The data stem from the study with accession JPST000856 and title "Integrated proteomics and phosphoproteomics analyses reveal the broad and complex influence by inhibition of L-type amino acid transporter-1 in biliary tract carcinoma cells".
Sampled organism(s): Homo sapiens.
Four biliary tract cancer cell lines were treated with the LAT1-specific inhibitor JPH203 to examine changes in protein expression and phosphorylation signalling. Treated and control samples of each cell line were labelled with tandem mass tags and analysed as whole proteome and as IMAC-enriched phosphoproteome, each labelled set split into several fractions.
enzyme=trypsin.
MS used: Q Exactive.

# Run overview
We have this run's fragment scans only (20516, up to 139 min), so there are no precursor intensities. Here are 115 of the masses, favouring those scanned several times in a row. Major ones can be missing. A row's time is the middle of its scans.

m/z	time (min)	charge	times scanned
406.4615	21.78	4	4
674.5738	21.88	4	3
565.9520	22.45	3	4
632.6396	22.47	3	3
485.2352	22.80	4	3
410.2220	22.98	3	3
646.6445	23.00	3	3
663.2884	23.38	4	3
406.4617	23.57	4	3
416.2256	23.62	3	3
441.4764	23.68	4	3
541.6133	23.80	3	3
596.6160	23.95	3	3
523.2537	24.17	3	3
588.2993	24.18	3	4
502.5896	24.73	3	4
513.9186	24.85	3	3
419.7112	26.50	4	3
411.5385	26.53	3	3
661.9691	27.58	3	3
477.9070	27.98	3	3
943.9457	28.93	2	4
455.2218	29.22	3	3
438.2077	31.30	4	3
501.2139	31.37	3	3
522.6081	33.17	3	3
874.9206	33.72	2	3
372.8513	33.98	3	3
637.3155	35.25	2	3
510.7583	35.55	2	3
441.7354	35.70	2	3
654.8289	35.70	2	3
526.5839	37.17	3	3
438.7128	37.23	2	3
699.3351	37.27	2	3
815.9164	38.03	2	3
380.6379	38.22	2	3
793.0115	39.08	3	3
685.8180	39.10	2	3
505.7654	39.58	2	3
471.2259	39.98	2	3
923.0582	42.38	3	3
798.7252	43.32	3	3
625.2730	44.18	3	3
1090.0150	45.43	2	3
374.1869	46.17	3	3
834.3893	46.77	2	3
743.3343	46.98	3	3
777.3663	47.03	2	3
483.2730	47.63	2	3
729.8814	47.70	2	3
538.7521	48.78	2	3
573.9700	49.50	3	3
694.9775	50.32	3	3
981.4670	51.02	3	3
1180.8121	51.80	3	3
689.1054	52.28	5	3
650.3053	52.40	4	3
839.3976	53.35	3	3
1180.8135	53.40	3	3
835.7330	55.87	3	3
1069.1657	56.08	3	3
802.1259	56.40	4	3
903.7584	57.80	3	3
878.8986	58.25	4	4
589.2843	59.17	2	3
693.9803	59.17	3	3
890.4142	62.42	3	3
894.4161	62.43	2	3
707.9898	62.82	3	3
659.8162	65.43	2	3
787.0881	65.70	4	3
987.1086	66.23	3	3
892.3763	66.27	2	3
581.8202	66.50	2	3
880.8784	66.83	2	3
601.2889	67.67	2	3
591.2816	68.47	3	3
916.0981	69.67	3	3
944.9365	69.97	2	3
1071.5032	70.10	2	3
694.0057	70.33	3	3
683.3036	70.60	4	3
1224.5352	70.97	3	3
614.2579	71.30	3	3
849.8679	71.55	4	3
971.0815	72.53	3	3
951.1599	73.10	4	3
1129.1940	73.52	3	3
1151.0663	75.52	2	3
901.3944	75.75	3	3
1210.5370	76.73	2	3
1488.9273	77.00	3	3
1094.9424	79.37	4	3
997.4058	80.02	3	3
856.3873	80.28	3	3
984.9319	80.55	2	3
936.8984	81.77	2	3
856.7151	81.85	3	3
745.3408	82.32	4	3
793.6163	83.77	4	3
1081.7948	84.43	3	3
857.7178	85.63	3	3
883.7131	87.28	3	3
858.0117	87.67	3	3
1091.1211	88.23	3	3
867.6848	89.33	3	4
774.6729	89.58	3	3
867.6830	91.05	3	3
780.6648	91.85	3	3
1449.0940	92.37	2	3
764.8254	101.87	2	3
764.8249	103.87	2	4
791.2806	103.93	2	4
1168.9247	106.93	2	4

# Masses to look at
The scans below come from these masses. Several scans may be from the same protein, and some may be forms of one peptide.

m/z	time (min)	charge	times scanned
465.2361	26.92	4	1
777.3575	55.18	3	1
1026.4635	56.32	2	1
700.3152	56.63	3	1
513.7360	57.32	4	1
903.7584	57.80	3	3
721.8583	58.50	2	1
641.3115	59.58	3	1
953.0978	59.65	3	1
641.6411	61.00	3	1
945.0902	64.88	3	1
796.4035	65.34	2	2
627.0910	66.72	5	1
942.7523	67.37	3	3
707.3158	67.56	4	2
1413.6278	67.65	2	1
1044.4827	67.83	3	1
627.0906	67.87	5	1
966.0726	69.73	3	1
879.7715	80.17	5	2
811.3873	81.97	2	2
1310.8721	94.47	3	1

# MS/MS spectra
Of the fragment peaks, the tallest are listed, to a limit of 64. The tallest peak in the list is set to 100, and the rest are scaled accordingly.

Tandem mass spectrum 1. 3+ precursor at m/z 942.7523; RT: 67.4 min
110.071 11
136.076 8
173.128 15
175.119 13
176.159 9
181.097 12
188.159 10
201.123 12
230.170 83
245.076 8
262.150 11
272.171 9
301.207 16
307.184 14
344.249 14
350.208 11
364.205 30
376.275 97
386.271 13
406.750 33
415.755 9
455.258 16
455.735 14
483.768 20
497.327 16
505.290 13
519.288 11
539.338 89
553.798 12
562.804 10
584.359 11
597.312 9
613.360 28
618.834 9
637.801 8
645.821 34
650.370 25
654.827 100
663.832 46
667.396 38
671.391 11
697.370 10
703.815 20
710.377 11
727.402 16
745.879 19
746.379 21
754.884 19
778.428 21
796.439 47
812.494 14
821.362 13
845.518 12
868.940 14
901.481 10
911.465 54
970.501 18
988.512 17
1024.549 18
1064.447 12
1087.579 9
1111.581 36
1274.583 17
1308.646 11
Ion assignments:
| m/z | ion |
|---|---|
| 376.28 | y1 +K(+229.16) |
| 539.34 | y2 +Y |
| 667.40 | y3 +Q |
| 796.44 | y4 +E |
| 911.47 | y5 +D |
| 1024.55 | y6 +L |
| 1111.58 | y7 +S |
| 386.27 | b1 +(+229.16)-R |
| 650.37 | y3-NH3 |
| 778.43 | y4-H2O |
| 613.36 | b4-H3PO4 |
| 307.18 | b4-H3PO4++ |
| 727.40 | b5-H3PO4 |
| 364.21 | b5-H3PO4++ |
| 136.08 | immonium Y |
| 230.17 | tag ion |
Suggested sequence: (+229.16)-RTGS(+79.97)NIS(+79.97)GASS(+79.97)DISLDEQYK(+229.16) (confidence 30%) or (+229.16)-RTGS(+79.97)NIS(+79.97)GAS(+79.97)SDISLDEQYK(+229.16) (confidence 25%) or (+229.16)-RTGS(+79.97)NISGAS(+79.97)S(+79.97)DISLDEQYK(+229.16) (confidence 20%) or (+229.16)-RT(+79.97)GSNIS(+79.97)GASS(+79.97)DISLDEQYK(+229.16) (confidence 5%)

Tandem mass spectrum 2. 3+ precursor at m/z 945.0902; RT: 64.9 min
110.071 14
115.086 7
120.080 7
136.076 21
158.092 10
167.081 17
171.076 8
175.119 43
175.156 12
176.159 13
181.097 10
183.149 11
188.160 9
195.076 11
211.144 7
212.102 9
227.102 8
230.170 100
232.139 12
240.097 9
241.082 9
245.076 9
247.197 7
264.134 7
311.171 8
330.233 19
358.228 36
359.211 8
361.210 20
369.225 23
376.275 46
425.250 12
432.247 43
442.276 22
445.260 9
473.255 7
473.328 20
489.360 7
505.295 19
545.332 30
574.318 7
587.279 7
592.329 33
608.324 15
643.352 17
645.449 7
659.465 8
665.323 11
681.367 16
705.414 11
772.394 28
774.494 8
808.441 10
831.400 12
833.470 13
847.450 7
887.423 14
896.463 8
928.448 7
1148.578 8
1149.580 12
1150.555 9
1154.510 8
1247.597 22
Ion assignments:
| m/z | ion |
|---|---|
| 175.12 | y1 +R |
| 232.14 | y2 +G |
| 442.28 | y4 +PL |
| 643.35 | y6 +SN |
| 772.39 | y7 +E |
| 887.42 | y8 +D |
| 358.23 | b1 +(+229.16)-Q |
| 505.30 | b2 +F |
| 592.33 | b3 +S |
| 705.41 | b4 +I |
| 833.47 | b5 +Q |
| 1148.58 | b8 +AED |
| 158.09 | y1-NH3 |
| 425.25 | y4-NH3 |
| 574.32 | b3-H2O |
| 330.23 | a1 |
| 120.08 | immonium F |
| 230.17 | tag ion |
| 1149.58 | b8 M+1 |
Suggested sequence: (+229.16)-QFSIQAEDEREST(+79.97)DDESNPLGR selected as M+1 (confidence 50%) or (+229.16)-QFSIQAEDERES(+79.97)TDDESNPLGR selected as M+1 (confidence 50%)

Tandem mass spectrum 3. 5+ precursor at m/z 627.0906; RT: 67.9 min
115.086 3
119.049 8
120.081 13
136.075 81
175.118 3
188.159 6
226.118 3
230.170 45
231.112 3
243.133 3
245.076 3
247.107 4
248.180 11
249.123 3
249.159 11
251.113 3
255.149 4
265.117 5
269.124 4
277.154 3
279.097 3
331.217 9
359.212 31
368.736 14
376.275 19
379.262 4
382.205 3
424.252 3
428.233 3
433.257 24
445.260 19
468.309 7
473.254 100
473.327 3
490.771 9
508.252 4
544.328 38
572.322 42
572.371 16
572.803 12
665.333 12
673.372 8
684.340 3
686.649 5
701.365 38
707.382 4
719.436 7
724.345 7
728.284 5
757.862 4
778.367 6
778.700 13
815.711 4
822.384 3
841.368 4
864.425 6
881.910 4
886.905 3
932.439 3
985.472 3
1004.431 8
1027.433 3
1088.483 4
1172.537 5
Ion assignments:
| m/z | ion |
|---|---|
| 376.28 | y1 +K(+229.16) |
| 368.74 | y4++ +FGR |
| 433.26 | y5++ +E |
| 490.77 | y6++ +D |
| 665.33 | y9++ +GEY |
| 359.21 | b1 +(+229.16)-E |
| 473.25 | b2 +N |
| 572.32 | b3 +V |
| 701.37 | b4 +E |
| 864.43 | b5 +Y |
| 572.37 | y3-NH3 |
| 719.44 | y4-NH3 |
| 424.25 | y5-H2O++ |
| 1004.43 | y14-H2O++ |
| 684.34 | b4-NH3 |
| 331.22 | a1 |
| 445.26 | a2 |
| 544.33 | a3 |
| 673.37 | a4 |
| 243.13 | int(IE) |
| 245.08 | int(DE) |
| 249.16 | int(YI-CO) |
| 277.15 | int(YI) |
| 279.10 | int(YD) |
| 120.08 | immonium F |
| 136.08 | immonium Y |
| 230.17 | tag ion |
Suggested sequence: (+229.16)-ENVEYIEREES(+79.97)DGEYDEFGRK(+229.16) (confidence 95%)

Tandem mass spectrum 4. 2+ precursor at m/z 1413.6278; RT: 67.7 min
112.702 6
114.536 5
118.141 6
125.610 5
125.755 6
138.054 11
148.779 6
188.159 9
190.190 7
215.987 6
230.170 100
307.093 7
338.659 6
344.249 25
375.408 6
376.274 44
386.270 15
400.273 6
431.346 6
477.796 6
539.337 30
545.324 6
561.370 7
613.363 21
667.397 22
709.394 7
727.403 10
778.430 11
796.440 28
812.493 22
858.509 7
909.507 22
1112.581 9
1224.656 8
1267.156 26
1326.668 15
Ion assignments:
| m/z | ion |
|---|---|
| 376.27 | y1 +K(+229.16) |
| 539.34 | y2 +Y |
| 667.40 | y3 +Q |
| 796.44 | y4 +E |
| 1224.66 | y8 |
| 386.27 | b1 +(+229.16)-R |
| 858.51 | b6 |
| 778.43 | y4-H2O |
| 613.36 | b4-H2O |
| 727.40 | b5-H2O |
| 230.17 | tag ion |
Suggested sequence: (+229.16)-RTGSNIS(+79.97)GAS(+79.97)S(+79.97)DISLDEQYK(+229.16) (confidence 20%) or (+229.16)-RTGS(+79.97)NIS(+79.97)GASS(+79.97)DISLDEQYK(+229.16) (confidence 15%) or (+229.16)-RTGS(+79.97)NISGAS(+79.97)S(+79.97)DISLDEQYK(+229.16) (confidence 15%) or (+229.16)-RTGS(+79.97)NIS(+79.97)GAS(+79.97)SDISLDEQYK(+229.16) (confidence 10%) or anything else (confidence 40%)

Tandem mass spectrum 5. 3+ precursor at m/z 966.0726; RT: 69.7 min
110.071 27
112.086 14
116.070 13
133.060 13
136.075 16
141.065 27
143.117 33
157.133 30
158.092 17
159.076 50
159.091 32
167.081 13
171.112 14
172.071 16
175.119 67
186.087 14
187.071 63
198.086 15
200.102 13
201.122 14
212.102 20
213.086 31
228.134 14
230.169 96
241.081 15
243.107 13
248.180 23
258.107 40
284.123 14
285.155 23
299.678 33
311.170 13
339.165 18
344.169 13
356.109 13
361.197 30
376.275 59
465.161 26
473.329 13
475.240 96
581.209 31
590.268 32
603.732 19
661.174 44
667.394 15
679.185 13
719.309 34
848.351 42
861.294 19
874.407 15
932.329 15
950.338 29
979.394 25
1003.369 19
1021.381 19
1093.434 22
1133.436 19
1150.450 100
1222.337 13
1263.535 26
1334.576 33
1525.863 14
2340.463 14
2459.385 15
Ion assignments: -
Suggested sequence: no peptide assigned

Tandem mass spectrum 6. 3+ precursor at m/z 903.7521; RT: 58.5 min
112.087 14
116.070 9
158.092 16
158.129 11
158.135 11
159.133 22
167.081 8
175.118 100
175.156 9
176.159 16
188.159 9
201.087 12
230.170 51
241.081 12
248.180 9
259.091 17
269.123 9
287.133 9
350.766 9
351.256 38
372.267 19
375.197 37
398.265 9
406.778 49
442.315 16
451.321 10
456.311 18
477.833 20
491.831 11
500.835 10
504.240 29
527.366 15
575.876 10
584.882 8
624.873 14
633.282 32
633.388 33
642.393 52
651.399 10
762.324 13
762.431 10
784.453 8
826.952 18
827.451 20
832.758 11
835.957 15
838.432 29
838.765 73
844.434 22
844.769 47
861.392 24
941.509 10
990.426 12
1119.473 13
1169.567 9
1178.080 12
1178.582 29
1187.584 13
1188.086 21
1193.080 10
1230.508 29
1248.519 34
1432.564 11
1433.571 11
Ion assignments:
| m/z | ion |
|---|---|
| 175.12 | y1 +R |
| 375.20 | y3 +AE |
| 504.24 | y4 +E |
| 633.28 | y5 +E |
| 762.32 | y6 +E |
| 861.39 | y7 +V |
| 990.43 | y8 +E |
| 1119.47 | y9 +E |
| 1248.52 | y10 +E |
| 372.27 | b2++ +(+229.16)-K(+229.16)R |
| 158.09 | y1-NH3 |
| 287.13 | y2-NH3 |
| 1230.51 | y10-H2O |
| 1432.56 | y12-H3PO4 |
| 406.78 | b3-H3PO4++ |
| 456.31 | b4-H3PO4++ |
| 491.83 | b5-H3PO4++ |
| 112.09 | immonium R-NH3 |
| 230.17 | tag ion |
| 1433.57 | y12-H3PO4 M+1 |
Suggested sequence: (+229.16)-K(+229.16)RS(+79.97)VAVS(+79.97)DEEEVEEEAER (confidence 99%)

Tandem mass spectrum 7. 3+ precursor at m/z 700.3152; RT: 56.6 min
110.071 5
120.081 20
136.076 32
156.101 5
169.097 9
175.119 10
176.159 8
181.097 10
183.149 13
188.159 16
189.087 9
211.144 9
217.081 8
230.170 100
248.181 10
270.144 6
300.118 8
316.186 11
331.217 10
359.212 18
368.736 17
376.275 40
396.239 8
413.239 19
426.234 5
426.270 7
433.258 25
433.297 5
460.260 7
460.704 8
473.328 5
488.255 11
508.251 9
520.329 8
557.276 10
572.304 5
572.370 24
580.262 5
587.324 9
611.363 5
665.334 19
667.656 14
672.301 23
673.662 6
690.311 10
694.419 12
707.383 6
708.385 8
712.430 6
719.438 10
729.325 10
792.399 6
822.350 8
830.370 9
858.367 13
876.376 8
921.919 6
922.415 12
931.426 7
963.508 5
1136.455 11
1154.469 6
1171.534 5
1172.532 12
Relative to scan 3, the neutral mass is about 1032.49 Da lighter. Shared peaks include that scan's b1, y1, y4++, y5++ and y9++.
Ion assignments:
| m/z | ion |
|---|---|
| 376.28 | y1 +K(+229.16) |
| 368.74 | y4++ +FGR |
| 433.26 | y5++ +E |
| 572.30 | y7++ +YD |
| 665.33 | y9++ +GE |
| 359.21 | b1 +(+229.16)-E |
| 488.26 | b2 +E |
| 572.37 | y3-NH3 |
| 719.44 | y4-NH3 |
| 963.51 | y6-NH3 |
| 557.28 | b3-H3PO4 |
| 672.30 | b4-H3PO4 |
| 729.33 | b5-H3PO4 |
| 858.37 | b6-H3PO4 |
| 1136.46 | b8-H3PO4 |
| 331.22 | a1 |
| 460.26 | a2 |
| 667.66 | p-H3PO4+++ |
| 120.08 | immonium F |
| 136.08 | immonium Y |
| 230.17 | tag ion |
Suggested sequence: (+229.16)-EES(+79.97)DGEYDEFGRK(+229.16) (confidence 99%)

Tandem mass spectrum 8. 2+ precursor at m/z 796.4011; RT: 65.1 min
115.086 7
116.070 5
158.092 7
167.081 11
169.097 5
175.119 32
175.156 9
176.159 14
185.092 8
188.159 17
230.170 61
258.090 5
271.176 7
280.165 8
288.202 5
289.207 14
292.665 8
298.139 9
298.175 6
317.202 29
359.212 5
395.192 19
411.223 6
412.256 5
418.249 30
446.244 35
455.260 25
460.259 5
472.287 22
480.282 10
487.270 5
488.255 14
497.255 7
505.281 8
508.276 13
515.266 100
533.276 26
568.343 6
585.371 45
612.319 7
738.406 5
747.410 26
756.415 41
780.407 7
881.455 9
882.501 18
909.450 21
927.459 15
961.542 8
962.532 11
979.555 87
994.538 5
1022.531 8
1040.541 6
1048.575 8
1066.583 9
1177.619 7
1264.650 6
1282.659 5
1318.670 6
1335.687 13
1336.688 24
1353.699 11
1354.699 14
Ion assignments:
| m/z | ion |
|---|---|
| 175.12 | y1 +R |
| 288.20 | y2 +L |
| 472.29 | y4 +PS |
| 585.37 | y5 +L |
| 882.50 | y8 +PAE |
| 979.56 | y9 +P |
| 317.20 | b1 +(+229.16)-S |
| 446.24 | b2 +E |
| 158.09 | y1-NH3 |
| 271.18 | y2-NH3 |
| 455.26 | y4-NH3 |
| 568.34 | y5-NH3 |
| 961.54 | y9-H2O |
| 962.53 | y9-NH3 |
| 1048.58 | y10-H3PO4 |
| 1177.62 | y11-H3PO4 |
| 515.27 | b3-H3PO4 |
| 612.32 | b4-H3PO4 |
| 780.41 | b6-H3PO4 |
| 909.45 | b7-H3PO4 |
| 1022.53 | b8-H3PO4 |
| 289.21 | a1 |
| 418.25 | a2 |
| 747.41 | p-H3PO4++ |
| 167.08 | int(PS-H2O) |
| 169.10 | int(PA) |
| 185.09 | int(PS) |
| 280.17 | int(LPS-H2O) |
| 298.14 | int(PAE) |
| 298.18 | int(LPS) |
| 395.19 | int(PPAE) |
| 411.22 | int(PAEL) |
| 508.28 | int(PPAEL) |
| 230.17 | tag ion |
Suggested sequence: (+229.16)-SES(+79.97)PPAELPSLR (confidence 99%)

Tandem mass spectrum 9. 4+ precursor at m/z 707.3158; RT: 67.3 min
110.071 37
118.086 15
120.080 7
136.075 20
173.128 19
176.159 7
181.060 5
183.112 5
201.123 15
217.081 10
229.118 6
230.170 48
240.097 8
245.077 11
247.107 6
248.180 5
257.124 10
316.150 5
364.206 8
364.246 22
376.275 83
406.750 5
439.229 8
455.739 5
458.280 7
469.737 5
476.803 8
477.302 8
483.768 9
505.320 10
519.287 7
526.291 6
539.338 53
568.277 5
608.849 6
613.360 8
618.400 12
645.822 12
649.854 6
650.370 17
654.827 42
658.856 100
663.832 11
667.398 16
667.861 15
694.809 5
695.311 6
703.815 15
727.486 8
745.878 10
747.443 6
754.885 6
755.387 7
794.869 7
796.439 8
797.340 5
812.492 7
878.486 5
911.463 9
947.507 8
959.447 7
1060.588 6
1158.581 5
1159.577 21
Ion assignments:
| m/z | ion |
|---|---|
| 376.28 | y1 +K(+229.16) |
| 539.34 | y2 +Y |
| 667.40 | y3 +Q |
| 796.44 | y4 +E |
| 911.46 | y5 +D |
| 469.74 | b6++ |
| 650.37 | y3-NH3 |
| 613.36 | b4-H3PO4 |
| 364.21 | b5-H3PO4++ |
| 568.28 | b9-H3PO4++ |
| 316.15 | int(SDI) |
| 136.08 | immonium Y |
| 230.17 | tag ion |
Suggested sequence: (+229.16)-RTGS(+79.97)NIS(+79.97)GAS(+79.97)SDISLDEQYK(+229.16) (confidence 25%) or (+229.16)-RTGS(+79.97)NIS(+79.97)GASS(+79.97)DISLDEQYK(+229.16) (confidence 20%) or (+229.16)-RTGS(+79.97)NIS(+79.97)GASSDIS(+79.97)LDEQYK(+229.16) (confidence 15%) or (+229.16)-RT(+79.97)GSNIS(+79.97)GAS(+79.97)SDISLDEQYK(+229.16) (confidence 5%) or anything else (confidence 35%)

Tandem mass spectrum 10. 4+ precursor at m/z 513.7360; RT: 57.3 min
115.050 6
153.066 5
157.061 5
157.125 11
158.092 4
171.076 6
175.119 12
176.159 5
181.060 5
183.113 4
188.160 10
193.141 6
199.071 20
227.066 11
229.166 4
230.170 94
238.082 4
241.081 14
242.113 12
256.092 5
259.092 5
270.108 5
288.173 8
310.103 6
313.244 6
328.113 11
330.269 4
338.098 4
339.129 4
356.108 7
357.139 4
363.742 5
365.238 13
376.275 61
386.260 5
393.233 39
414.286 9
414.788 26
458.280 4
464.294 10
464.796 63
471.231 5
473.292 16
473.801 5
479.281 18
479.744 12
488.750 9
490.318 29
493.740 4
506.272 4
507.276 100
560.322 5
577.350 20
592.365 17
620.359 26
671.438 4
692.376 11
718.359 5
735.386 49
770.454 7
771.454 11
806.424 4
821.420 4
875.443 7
Ion assignments:
| m/z | ion |
|---|---|
| 376.28 | y1 +K(+229.16) |
| 490.32 | y2 +N |
| 577.35 | y3 +S |
| 692.38 | y4 +D |
| 821.42 | y5 +E |
| 393.23 | b1 +(+229.16)-Y |
| 507.28 | b2 +N |
| 620.36 | b3 +L |
| 735.39 | b4 +D |
| 806.42 | b5 +A |
| 473.29 | y2-NH3 |
| 560.32 | y3-NH3 |
| 718.36 | b4-NH3 |
| 875.44 | b6-H3PO4 |
| 365.24 | a1 |
| 479.28 | a2 |
| 592.37 | a3 |
| 241.08 | int(EE-H2O) |
| 259.09 | int(EE) |
| 230.17 | tag ion |
Suggested sequence: (+229.16)-YNLDAS(+79.97)EEEDSNK(+229.16) (confidence 99%)

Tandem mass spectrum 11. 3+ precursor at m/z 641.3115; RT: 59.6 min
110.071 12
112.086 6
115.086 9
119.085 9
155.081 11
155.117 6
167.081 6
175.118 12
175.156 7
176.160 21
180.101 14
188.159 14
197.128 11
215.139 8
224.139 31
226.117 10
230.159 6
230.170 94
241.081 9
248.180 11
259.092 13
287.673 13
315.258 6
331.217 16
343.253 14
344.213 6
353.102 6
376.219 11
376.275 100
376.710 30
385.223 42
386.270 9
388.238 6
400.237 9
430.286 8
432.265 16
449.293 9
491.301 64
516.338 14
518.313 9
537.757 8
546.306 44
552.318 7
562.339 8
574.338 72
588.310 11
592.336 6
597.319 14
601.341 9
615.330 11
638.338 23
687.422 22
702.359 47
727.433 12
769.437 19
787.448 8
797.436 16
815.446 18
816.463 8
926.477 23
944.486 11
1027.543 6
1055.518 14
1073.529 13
Ion assignments:
| m/z | ion |
|---|---|
| 376.28 | y1 +K(+229.16) |
| 491.30 | y2 +D |
| 638.34 | y3 +M(+15.99) |
| 376.22 | y4++ +I |
| 331.22 | b1 +(+229.16)-T |
| 432.27 | b2 +T |
| 546.31 | b3 +N |
| 574.34 | y3-CH4SO |
| 687.42 | y4-CH4SO |
| 344.21 | y4-CH4SO++ |
| 816.46 | y5-CH4SO |
| 615.33 | b4-H2O |
| 702.36 | b5-H3PO4 |
| 815.45 | b6-H3PO4 |
| 944.49 | b7-H3PO4 |
| 1073.53 | b8-H3PO4 |
| 518.31 | a3 |
| 230.17 | tag ion |
Suggested sequence: (+229.16)-TTNSS(+79.97)LEEIM(+15.99)DK(+229.16) (confidence 50%) or (+229.16)-TTNS(+79.97)SLEEIM(+15.99)DK(+229.16) (confidence 45%)

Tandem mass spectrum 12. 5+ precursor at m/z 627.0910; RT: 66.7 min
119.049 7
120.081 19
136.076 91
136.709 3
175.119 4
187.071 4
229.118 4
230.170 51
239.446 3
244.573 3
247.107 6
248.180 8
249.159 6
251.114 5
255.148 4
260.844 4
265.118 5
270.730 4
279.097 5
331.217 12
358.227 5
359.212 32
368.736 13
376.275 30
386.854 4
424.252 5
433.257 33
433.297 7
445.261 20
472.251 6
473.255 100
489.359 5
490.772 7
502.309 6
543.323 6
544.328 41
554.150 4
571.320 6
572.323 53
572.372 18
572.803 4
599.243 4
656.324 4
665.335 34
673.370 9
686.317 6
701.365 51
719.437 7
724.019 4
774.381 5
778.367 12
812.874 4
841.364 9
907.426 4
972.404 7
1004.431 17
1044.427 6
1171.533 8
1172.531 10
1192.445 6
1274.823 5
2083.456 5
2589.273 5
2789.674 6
The same precursor as scan 3. Shared peaks include scan 3's b2, b3, b4, y1, y4++, y5++, y6++ and y9++.
Ion assignments:
| m/z | ion |
|---|---|
| 376.28 | y1 +K(+229.16) |
| 368.74 | y4++ +FGR |
| 433.26 | y5++ +E |
| 490.77 | y6++ +D |
| 665.34 | y9++ +GEY |
| 359.21 | b1 +(+229.16)-E |
| 473.26 | b2 +N |
| 572.32 | b3 +V |
| 701.37 | b4 +E |
| 572.37 | y3-NH3 |
| 719.44 | y4-NH3 |
| 424.25 | y5-H2O++ |
| 656.32 | y9-H2O++ |
| 1004.43 | y14-H2O++ |
| 331.22 | a1 |
| 445.26 | a2 |
| 544.33 | a3 |
| 673.37 | a4 |
| 187.07 | int(GE) |
| 229.12 | int(VE) |
| 279.10 | int(YD) |
| 120.08 | immonium F |
| 136.08 | immonium Y |
| 230.17 | tag ion |
Suggested sequence: (+229.16)-ENVEYIEREES(+79.97)DGEYDEFGRK(+229.16) (confidence 55%) or (+229.16)-ENVEY(+79.97)IEREESDGEYDEFGRK(+229.16) (confidence 35%)

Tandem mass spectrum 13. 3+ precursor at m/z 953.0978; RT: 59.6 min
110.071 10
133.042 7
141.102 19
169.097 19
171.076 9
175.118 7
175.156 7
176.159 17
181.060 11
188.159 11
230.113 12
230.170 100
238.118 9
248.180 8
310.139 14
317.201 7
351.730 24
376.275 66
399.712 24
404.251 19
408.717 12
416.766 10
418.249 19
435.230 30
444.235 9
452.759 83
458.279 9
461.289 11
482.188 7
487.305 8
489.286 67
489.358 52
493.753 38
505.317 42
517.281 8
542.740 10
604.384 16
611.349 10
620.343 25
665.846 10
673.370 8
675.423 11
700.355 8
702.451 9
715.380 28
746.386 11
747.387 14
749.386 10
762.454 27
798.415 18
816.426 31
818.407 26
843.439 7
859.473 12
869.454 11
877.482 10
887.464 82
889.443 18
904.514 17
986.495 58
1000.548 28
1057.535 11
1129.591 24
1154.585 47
Ion assignments:
| m/z | ion |
|---|---|
| 376.28 | y1 +K(+229.16) |
| 489.36 | y2 +L |
| 604.38 | y3 +D |
| 675.42 | y4 +A |
| 762.45 | y5 +S |
| 877.48 | y6 +D |
| 702.45 | b2 +(+229.16)-K(+229.16)D |
| 351.73 | b2++ |
| 869.45 | b3 +S(+79.97) |
| 435.23 | b3++ |
| 859.47 | y6-H2O |
| 230.17 | tag ion |
Suggested sequence: (+229.16)-K(+229.16)DS(+79.97)NELS(+79.97)DSAGEEDSADLK(+229.16) (confidence 50%) or (+229.16)-K(+229.16)DS(+79.97)NELSDS(+79.97)AGEEDSADLK(+229.16) (confidence 30%) or (+229.16)-K(+229.16)DSNELS(+79.97)DS(+79.97)AGEEDSADLK(+229.16) (confidence 10%)

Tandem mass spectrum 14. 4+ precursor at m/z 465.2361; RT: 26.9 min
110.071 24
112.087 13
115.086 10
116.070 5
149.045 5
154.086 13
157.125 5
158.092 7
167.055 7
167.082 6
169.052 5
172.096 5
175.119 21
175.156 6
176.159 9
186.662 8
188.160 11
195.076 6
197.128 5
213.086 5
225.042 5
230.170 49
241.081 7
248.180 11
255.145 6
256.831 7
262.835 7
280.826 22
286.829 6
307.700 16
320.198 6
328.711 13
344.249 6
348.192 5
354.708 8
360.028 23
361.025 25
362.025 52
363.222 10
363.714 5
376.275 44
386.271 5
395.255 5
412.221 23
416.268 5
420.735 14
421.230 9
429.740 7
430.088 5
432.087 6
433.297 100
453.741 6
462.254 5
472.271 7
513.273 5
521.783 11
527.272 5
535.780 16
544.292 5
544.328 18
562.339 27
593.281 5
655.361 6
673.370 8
Ion assignments:
| m/z | ion |
|---|---|
| 376.28 | y1 +K(+229.16) |
| 433.30 | y2 +G |
| 562.34 | y3 +E |
| 386.27 | b1 +(+229.16)-R |
| 328.71 | b3++ +NR |
| 416.27 | y2-NH3 |
| 544.33 | y3-H2O |
| 673.37 | y4-NH3 |
| 320.20 | b3-NH3++ |
| 363.22 | b4-H3PO4++ |
| 420.74 | b5-H3PO4++ |
| 535.78 | b7-H3PO4++ |
| 112.09 | immonium R-NH3 |
| 230.17 | tag ion |
Suggested sequence: (+229.16)-RNRS(+79.97)DTEQEGK(+229.16) (confidence 90%) or (+229.16)-RNRSDT(+79.97)EQEGK(+229.16) (confidence 10%)

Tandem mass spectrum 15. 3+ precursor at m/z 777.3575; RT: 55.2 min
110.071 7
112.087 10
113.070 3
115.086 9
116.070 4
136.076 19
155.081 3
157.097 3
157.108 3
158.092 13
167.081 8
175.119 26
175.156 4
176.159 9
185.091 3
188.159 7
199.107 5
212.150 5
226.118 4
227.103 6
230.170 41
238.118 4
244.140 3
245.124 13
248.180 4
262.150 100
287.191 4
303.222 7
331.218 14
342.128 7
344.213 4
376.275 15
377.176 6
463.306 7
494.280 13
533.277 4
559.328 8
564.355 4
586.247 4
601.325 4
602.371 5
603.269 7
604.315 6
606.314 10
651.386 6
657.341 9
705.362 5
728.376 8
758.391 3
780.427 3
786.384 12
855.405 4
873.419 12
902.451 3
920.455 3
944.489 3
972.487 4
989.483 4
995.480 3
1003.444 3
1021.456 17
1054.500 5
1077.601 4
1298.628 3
Ion assignments:
| m/z | ion |
|---|---|
| 175.12 | y1 +R |
| 262.15 | y2 +S |
| 377.18 | y3 +D |
| 603.27 | y5 +PE |
| 1021.46 | y9 |
| 331.22 | b1 +(+229.16)-T |
| 494.28 | b2 +Y |
| 657.34 | b3 +Y |
| 786.38 | b4 +E |
| 873.42 | b5 +S |
| 972.49 | b6 +V |
| 157.11 | y1-H2O |
| 158.09 | y1-NH3 |
| 244.14 | y2-H2O |
| 245.12 | y2-NH3 |
| 586.25 | y5-NH3 |
| 1003.44 | y9-H2O |
| 855.41 | b5-H2O |
| 606.31 | b8-H3PO4++ |
| 303.22 | a1 |
| 758.39 | a4 |
| 944.49 | a6 |
| 155.08 | int(PG) |
| 199.11 | int(PE-CO) |
| 227.10 | int(PE) |
| 342.13 | int(PED) |
| 112.09 | immonium R-NH3 |
| 136.08 | immonium Y |
| 230.17 | tag ion |
Suggested sequence: (+229.16)-TYYESVRT(+79.97)PGTYPEDSR (confidence 99%)

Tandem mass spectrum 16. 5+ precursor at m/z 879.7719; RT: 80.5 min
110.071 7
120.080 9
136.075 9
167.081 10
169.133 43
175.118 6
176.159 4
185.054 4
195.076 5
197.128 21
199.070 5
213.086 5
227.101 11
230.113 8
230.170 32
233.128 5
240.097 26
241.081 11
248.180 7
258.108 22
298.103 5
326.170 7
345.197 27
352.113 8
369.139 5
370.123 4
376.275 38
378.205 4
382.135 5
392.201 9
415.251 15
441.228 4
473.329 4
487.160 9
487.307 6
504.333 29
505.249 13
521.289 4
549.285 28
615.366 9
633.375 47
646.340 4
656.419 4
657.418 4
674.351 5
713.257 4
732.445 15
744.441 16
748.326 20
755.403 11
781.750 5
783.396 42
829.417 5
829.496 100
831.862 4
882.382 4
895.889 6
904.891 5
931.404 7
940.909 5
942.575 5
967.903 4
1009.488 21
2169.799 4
Ion assignments: -
Suggested sequence: unknown

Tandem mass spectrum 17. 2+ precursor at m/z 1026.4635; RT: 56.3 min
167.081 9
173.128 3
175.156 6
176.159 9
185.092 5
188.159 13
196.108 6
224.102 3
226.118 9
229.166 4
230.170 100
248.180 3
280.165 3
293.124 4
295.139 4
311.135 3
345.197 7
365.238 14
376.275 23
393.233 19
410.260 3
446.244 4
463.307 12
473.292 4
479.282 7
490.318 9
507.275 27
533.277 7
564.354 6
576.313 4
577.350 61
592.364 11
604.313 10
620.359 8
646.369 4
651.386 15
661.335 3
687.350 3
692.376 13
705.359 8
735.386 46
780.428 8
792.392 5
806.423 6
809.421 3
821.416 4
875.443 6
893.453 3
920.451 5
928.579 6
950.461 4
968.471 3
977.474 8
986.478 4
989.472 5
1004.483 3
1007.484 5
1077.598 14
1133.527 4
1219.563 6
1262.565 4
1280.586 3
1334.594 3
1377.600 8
Same neutral mass as scan 10, at another charge. Shared peaks include that scan's b3, b4, b5, y1, y2, y3, y4 and y5.
Ion assignments:
| m/z | ion |
|---|---|
| 376.28 | y1 +K(+229.16) |
| 490.32 | y2 +N |
| 577.35 | y3 +S |
| 692.38 | y4 +D |
| 821.42 | y5 +E |
| 950.46 | y6 +E |
| 393.23 | b1 +(+229.16)-Y |
| 507.28 | b2 +N |
| 620.36 | b3 +L |
| 735.39 | b4 +D |
| 806.42 | b5 +A |
| 473.29 | y2-NH3 |
| 1219.56 | y9-H3PO4 |
| 1334.59 | y10-H3PO4 |
| 875.44 | b6-H3PO4 |
| 1004.48 | b7-H3PO4 |
| 1133.53 | b8-H3PO4 |
| 1262.57 | b9-H3PO4 |
| 1377.60 | b10-H3PO4 |
| 365.24 | a1 |
| 479.28 | a2 |
| 592.36 | a3 |
| 977.47 | p-H3PO4++ |
| 230.17 | tag ion |
Suggested sequence: (+229.16)-YNLDAS(+79.97)EEEDSNK(+229.16) (confidence 99%)

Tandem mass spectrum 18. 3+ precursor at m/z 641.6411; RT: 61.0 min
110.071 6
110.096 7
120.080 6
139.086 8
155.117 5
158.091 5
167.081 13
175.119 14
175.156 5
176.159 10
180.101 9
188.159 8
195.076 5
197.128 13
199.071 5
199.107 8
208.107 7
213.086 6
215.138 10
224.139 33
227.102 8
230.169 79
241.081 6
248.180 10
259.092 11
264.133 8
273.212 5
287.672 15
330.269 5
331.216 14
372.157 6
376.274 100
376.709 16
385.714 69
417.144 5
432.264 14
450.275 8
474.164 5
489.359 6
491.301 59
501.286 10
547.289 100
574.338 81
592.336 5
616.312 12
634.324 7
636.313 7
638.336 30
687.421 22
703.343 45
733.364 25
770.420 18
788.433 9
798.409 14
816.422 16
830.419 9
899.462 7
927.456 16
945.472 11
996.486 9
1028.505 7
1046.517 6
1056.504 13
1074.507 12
Ion assignments:
| m/z | ion |
|---|---|
| 376.27 | y1 +K(+229.16) |
| 491.30 | y2 +D |
| 638.34 | y3 +M(+15.99) |
| 331.22 | b1 +(+229.16)-T |
| 432.26 | b2 +T |
| 547.29 | b3 +N(+0.98) |
| 634.32 | b4 +S |
| 574.34 | y3-CH4SO |
| 687.42 | y4-CH4SO |
| 616.31 | b4-H2O |
| 703.34 | b5-H3PO4 |
| 816.42 | b6-H3PO4 |
| 945.47 | b7-H3PO4 |
| 1074.51 | b8-H3PO4 |
| 230.17 | tag ion |
Suggested sequence: (+229.16)-TTN(+0.98)SS(+79.97)LEEIM(+15.99)DK(+229.16) (confidence 35%) or anything else (confidence 65%)

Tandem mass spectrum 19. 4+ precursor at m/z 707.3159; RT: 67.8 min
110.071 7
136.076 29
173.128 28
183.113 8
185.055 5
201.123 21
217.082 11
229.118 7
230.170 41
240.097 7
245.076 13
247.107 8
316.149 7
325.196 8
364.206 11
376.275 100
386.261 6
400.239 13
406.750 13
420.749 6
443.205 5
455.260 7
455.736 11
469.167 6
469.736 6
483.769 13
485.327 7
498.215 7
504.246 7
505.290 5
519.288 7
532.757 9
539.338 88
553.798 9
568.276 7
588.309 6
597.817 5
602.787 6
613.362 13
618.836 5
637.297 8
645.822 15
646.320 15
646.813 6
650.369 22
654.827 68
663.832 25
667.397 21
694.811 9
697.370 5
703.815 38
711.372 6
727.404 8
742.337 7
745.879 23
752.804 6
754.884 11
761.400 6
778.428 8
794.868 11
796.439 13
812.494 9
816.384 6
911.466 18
Ion assignments:
| m/z | ion |
|---|---|
| 376.28 | y1 +K(+229.16) |
| 539.34 | y2 +Y |
| 667.40 | y3 +Q |
| 796.44 | y4 +E |
| 911.47 | y5 +D |
| 469.74 | b6++ |
| 650.37 | y3-NH3 |
| 778.43 | y4-H2O |
| 613.36 | b4-H3PO4 |
| 727.40 | b5-H3PO4 |
| 364.21 | b5-H3PO4++ |
| 420.75 | b6-H3PO4++ |
| 504.25 | b7-H3PO4++ |
| 532.76 | b8-H3PO4++ |
| 568.28 | b9-H3PO4++ |
| 752.80 | b12-H3PO4++ |
| 316.15 | int(DIS) |
| 136.08 | immonium Y |
| 230.17 | tag ion |
Suggested sequence: (+229.16)-RTGS(+79.97)NIS(+79.97)GASS(+79.97)DISLDEQYK(+229.16) (confidence 35%) or (+229.16)-RTGS(+79.97)NIS(+79.97)GAS(+79.97)SDISLDEQYK(+229.16) (confidence 35%) or (+229.16)-RT(+79.97)GSNIS(+79.97)GASS(+79.97)DISLDEQYK(+229.16) (confidence 10%) or (+229.16)-RT(+79.97)GSNIS(+79.97)GAS(+79.97)SDISLDEQYK(+229.16) (confidence 10%)

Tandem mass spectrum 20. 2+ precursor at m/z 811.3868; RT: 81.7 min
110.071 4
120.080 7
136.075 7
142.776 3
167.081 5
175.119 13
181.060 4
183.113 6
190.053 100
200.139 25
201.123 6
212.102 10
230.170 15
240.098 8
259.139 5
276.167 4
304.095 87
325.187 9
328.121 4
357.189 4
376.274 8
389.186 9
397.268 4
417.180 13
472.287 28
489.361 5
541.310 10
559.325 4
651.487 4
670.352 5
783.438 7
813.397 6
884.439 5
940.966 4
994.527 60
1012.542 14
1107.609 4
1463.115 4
Ion assignments:
| m/z | ion |
|---|---|
| 175.12 | y1 +R |
| 276.17 | y2 +T |
| 472.29 | y4 +PV |
| 190.05 | b1 +(+42.01)-M(+15.99) |
| 304.10 | b2 +N |
| 417.18 | b3 +L |
| 259.14 | y2-NH3 |
| 541.31 | y5-H3PO4 |
| 670.35 | y6-H3PO4 |
| 783.44 | y7-H3PO4 |
| 994.53 | y9-H3PO4 |
| 1107.61 | y10-H3PO4 |
| 240.10 | b2-CH4SO |
| 389.19 | a3 |
| 183.11 | int(VT-H2O) |
| 201.12 | int(VT) |
| 212.10 | int(PN) |
| 325.19 | int(LPN) |
Suggested sequence: (+42.01)-M(+15.99)NLLPNIES(+79.97)PVTR (confidence 99%)

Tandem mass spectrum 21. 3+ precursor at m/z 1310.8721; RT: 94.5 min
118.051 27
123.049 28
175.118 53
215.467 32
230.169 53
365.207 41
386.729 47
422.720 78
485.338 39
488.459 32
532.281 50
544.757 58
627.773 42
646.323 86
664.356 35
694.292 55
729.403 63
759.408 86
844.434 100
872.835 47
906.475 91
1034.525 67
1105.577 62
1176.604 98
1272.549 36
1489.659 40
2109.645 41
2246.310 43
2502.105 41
Ion assignments:
| m/z | ion |
|---|---|
| 175.12 | y1 +R |
| 532.28 | y5 |
| 646.32 | y6 +N |
| 759.41 | y7 +L |
| 906.48 | y8 +F |
| 1034.53 | y9 +Q |
| 1105.58 | y10 +A |
| 1176.60 | y11 +A |
| 485.34 | b2 +(+229.16)-VR |
| 729.40 | b4 +ED |
| 365.21 | b4++ |
| 844.43 | b5 +D |
| 422.72 | b5++ |
| 544.76 | b7++ +ED |
| 1272.55 | b9-H3PO4 |
| 694.29 | b10-H3PO4++ |
| 230.17 | tag ion |
Suggested sequence: (+229.16)-VREDDEDS(+79.97)DDDGS(+79.97)DEEIDESLAAQFLNSGNVR (confidence 45%) or (+229.16)-VREDDEDS(+79.97)DDDGSDEEIDES(+79.97)LAAQFLNSGNVR (confidence 45%)

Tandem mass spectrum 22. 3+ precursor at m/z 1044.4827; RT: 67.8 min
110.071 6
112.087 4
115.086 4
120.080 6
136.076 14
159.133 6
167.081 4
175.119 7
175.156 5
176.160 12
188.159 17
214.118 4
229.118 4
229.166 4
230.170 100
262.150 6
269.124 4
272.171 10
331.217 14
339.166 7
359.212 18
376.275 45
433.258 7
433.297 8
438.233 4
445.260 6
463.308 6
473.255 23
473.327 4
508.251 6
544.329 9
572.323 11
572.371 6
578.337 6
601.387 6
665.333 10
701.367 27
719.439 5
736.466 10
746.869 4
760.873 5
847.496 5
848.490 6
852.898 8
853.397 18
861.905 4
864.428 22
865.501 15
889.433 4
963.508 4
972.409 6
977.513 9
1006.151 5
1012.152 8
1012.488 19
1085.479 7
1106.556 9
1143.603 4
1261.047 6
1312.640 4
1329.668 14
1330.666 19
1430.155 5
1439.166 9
The same neutral mass as scan 3, at another charge and at about the same time. The peaks in common include that scan's b1, b2, b3, b4, b5, y1, y5++ and y9++.
Ion assignments:
| m/z | ion |
|---|---|
| 376.28 | y1 +K(+229.16) |
| 736.47 | y4 +FGR |
| 865.50 | y5 +E |
| 433.26 | y5++ |
| 1143.60 | y7 +YD |
| 1329.67 | y9 +GE |
| 665.33 | y9++ |
| 359.21 | b1 +(+229.16)-E |
| 473.26 | b2 +N |
| 572.32 | b3 +V |
| 701.37 | b4 +E |
| 864.43 | b5 +Y |
| 977.51 | b6 +I |
| 1106.56 | b7 +E |
| 760.87 | b10++ +REE |
| 572.37 | y3-NH3 |
| 719.44 | y4-NH3 |
| 847.50 | y5-H2O |
| 963.51 | y6-NH3 |
| 1312.64 | y9-NH3 |
| 852.90 | b12-H3PO4++ |
| 331.22 | a1 |
| 445.26 | a2 |
| 544.33 | a3 |
| 214.12 | int(NV) |
| 229.12 | int(VE) |
| 112.09 | immonium R-NH3 |
| 120.08 | immonium F |
| 136.08 | immonium Y |
| 230.17 | tag ion |
| 1330.67 | y9 M+1 |
Suggested sequence: (+229.16)-ENVEYIEREES(+79.97)DGEYDEFGRK(+229.16) (confidence 99%)

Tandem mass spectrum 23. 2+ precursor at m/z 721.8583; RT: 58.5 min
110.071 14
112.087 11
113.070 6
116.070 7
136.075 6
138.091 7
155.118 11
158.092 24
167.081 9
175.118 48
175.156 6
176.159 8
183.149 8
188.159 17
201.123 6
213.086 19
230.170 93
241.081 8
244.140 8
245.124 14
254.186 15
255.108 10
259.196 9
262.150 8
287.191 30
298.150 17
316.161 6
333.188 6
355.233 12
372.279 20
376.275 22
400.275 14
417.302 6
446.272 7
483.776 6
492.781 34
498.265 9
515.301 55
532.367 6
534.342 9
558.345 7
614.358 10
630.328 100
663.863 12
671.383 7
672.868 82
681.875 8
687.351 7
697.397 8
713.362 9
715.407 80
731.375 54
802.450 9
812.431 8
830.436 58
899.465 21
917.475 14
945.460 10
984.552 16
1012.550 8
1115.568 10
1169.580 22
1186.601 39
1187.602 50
Ion assignments:
| m/z | ion |
|---|---|
| 175.12 | y1 +R |
| 262.15 | y2 +S |
| 333.19 | y3 +A |
| 446.27 | y4 +I |
| 287.19 | b1 +(+229.16)-G |
| 400.28 | b2 +L |
| 515.30 | b3 +D |
| 630.33 | b4 +D |
| 731.38 | b5 +T |
| 830.44 | b6 +V |
| 158.09 | y1-NH3 |
| 244.14 | y2-H2O |
| 245.12 | y2-NH3 |
| 316.16 | y3-NH3 |
| 614.36 | y6-H3PO4 |
| 715.41 | y7-H3PO4 |
| 945.46 | y9-H3PO4 |
| 713.36 | b5-H2O |
| 812.43 | b6-H2O |
| 899.47 | b7-H3PO4 |
| 1012.55 | b8-H3PO4 |
| 259.20 | a1 |
| 372.28 | a2 |
| 802.45 | a6 |
| 672.87 | p-H3PO4++ |
| 201.12 | int(TV) |
| 112.09 | immonium R-NH3 |
| 230.17 | tag ion |
Suggested sequence: (+229.16)-GLDDTVS(+79.97)IASR (confidence 70%) or (+229.16)-GLDDT(+79.97)VSIASR (confidence 30%)

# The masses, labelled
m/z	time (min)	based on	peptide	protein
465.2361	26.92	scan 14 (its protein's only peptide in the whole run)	(+229.16)-RNRS(+79.97)DTEQEGK(+229.16) (site uncertain)	THOC5 (rests on one peptide)
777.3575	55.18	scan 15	(+229.16)-TYYESVRT(+79.97)PGTYPEDSR	SPEN
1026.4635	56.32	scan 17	(+229.16)-YNLDAS(+79.97)EEEDSNK(+229.16)	ZRANB2
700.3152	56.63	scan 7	(+229.16)-EES(+79.97)DGEYDEFGRK(+229.16)	ZRANB2
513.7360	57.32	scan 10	(+229.16)-YNLDAS(+79.97)EEEDSNK(+229.16)	ZRANB2
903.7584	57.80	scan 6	(+229.16)-K(+229.16)RS(+79.97)VAVS(+79.97)DEEEVEEEAER	MORC2
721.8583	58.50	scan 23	(+229.16)-GLDDTVS(+79.97)IASR (site uncertain)	SPEN
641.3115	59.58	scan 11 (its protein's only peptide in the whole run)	(+229.16)-TTNSS(+79.97)LEEIM(+15.99)DK(+229.16) (site uncertain)	VPS13C (rests on one peptide)
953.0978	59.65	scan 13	(+229.16)-K(+229.16)DS(+79.97)NELS(+79.97)DSAGEEDSADLK(+229.16) (site uncertain)	MORC2
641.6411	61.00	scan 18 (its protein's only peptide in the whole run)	(+229.16)-TTN(+0.98)SS(+79.97)LEEIM(+15.99)DK(+229.16) (only a guess)	VPS13C, if the peptide is right (rests on one peptide)
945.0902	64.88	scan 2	(+229.16)-QFSIQAEDEREST(+79.97)DDESNPLGR selected as M+1 (site uncertain)	TRIP12
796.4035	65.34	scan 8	(+229.16)-SES(+79.97)PPAELPSLR	TRIP12
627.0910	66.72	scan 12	(+229.16)-ENVEYIEREES(+79.97)DGEYDEFGRK(+229.16) (site uncertain)	ZRANB2
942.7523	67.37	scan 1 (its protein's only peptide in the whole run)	(+229.16)-RTGS(+79.97)NIS(+79.97)GASS(+79.97)DISLDEQYK(+229.16) (site uncertain)	OSBP (rests on one peptide)
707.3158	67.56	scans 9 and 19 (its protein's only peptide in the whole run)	(+229.16)-RTGS(+79.97)NIS(+79.97)GASS(+79.97)DISLDEQYK(+229.16) (site uncertain)	OSBP (rests on one peptide)
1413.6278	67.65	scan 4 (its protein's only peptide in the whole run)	(+229.16)-RTGSNIS(+79.97)GAS(+79.97)S(+79.97)DISLDEQYK(+229.16) (only a guess)	OSBP, if the peptide is right (rests on one peptide)
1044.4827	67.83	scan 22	(+229.16)-ENVEYIEREES(+79.97)DGEYDEFGRK(+229.16)	ZRANB2
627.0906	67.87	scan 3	(+229.16)-ENVEYIEREES(+79.97)DGEYDEFGRK(+229.16)	ZRANB2
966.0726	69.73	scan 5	unlabelled	-
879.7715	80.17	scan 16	unlabelled	-
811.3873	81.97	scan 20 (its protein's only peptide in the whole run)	(+42.01)-M(+15.99)NLLPNIES(+79.97)PVTR	PSMC3 (rests on one peptide)
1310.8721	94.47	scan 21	(+229.16)-VREDDEDS(+79.97)DDDGS(+79.97)DEEIDESLAAQFLNSGNVR (site uncertain)	TRIP12

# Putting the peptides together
- Scans 2, 8 and 21: 3 peptides of E3 ubiquitin-protein ligase TRIP12 (TRIP12, Q14669). These scans cover residues 310-321, 1310-1341 and 1365-1386 of its 1992 residues.
- Scans 3, 7, 10, 12, 17 and 22: 3 peptides of Zinc finger Ran-binding domain-containing protein 2 (ZRANB2, O95218). These scans cover residues 110-130 and 183-195 of its 330 residues.
- Scans 6 and 13: 2 peptides of ATPase MORC2 (MORC2, Q9Y6X9). These scans cover residues 737-754 and 771-789 of its 1032 residues.
- Scans 15 and 23: 2 peptides of Msx2-interacting protein (SPEN, Q96T58). These scans cover residues 90-100 and 631-647 of its 3664 residues.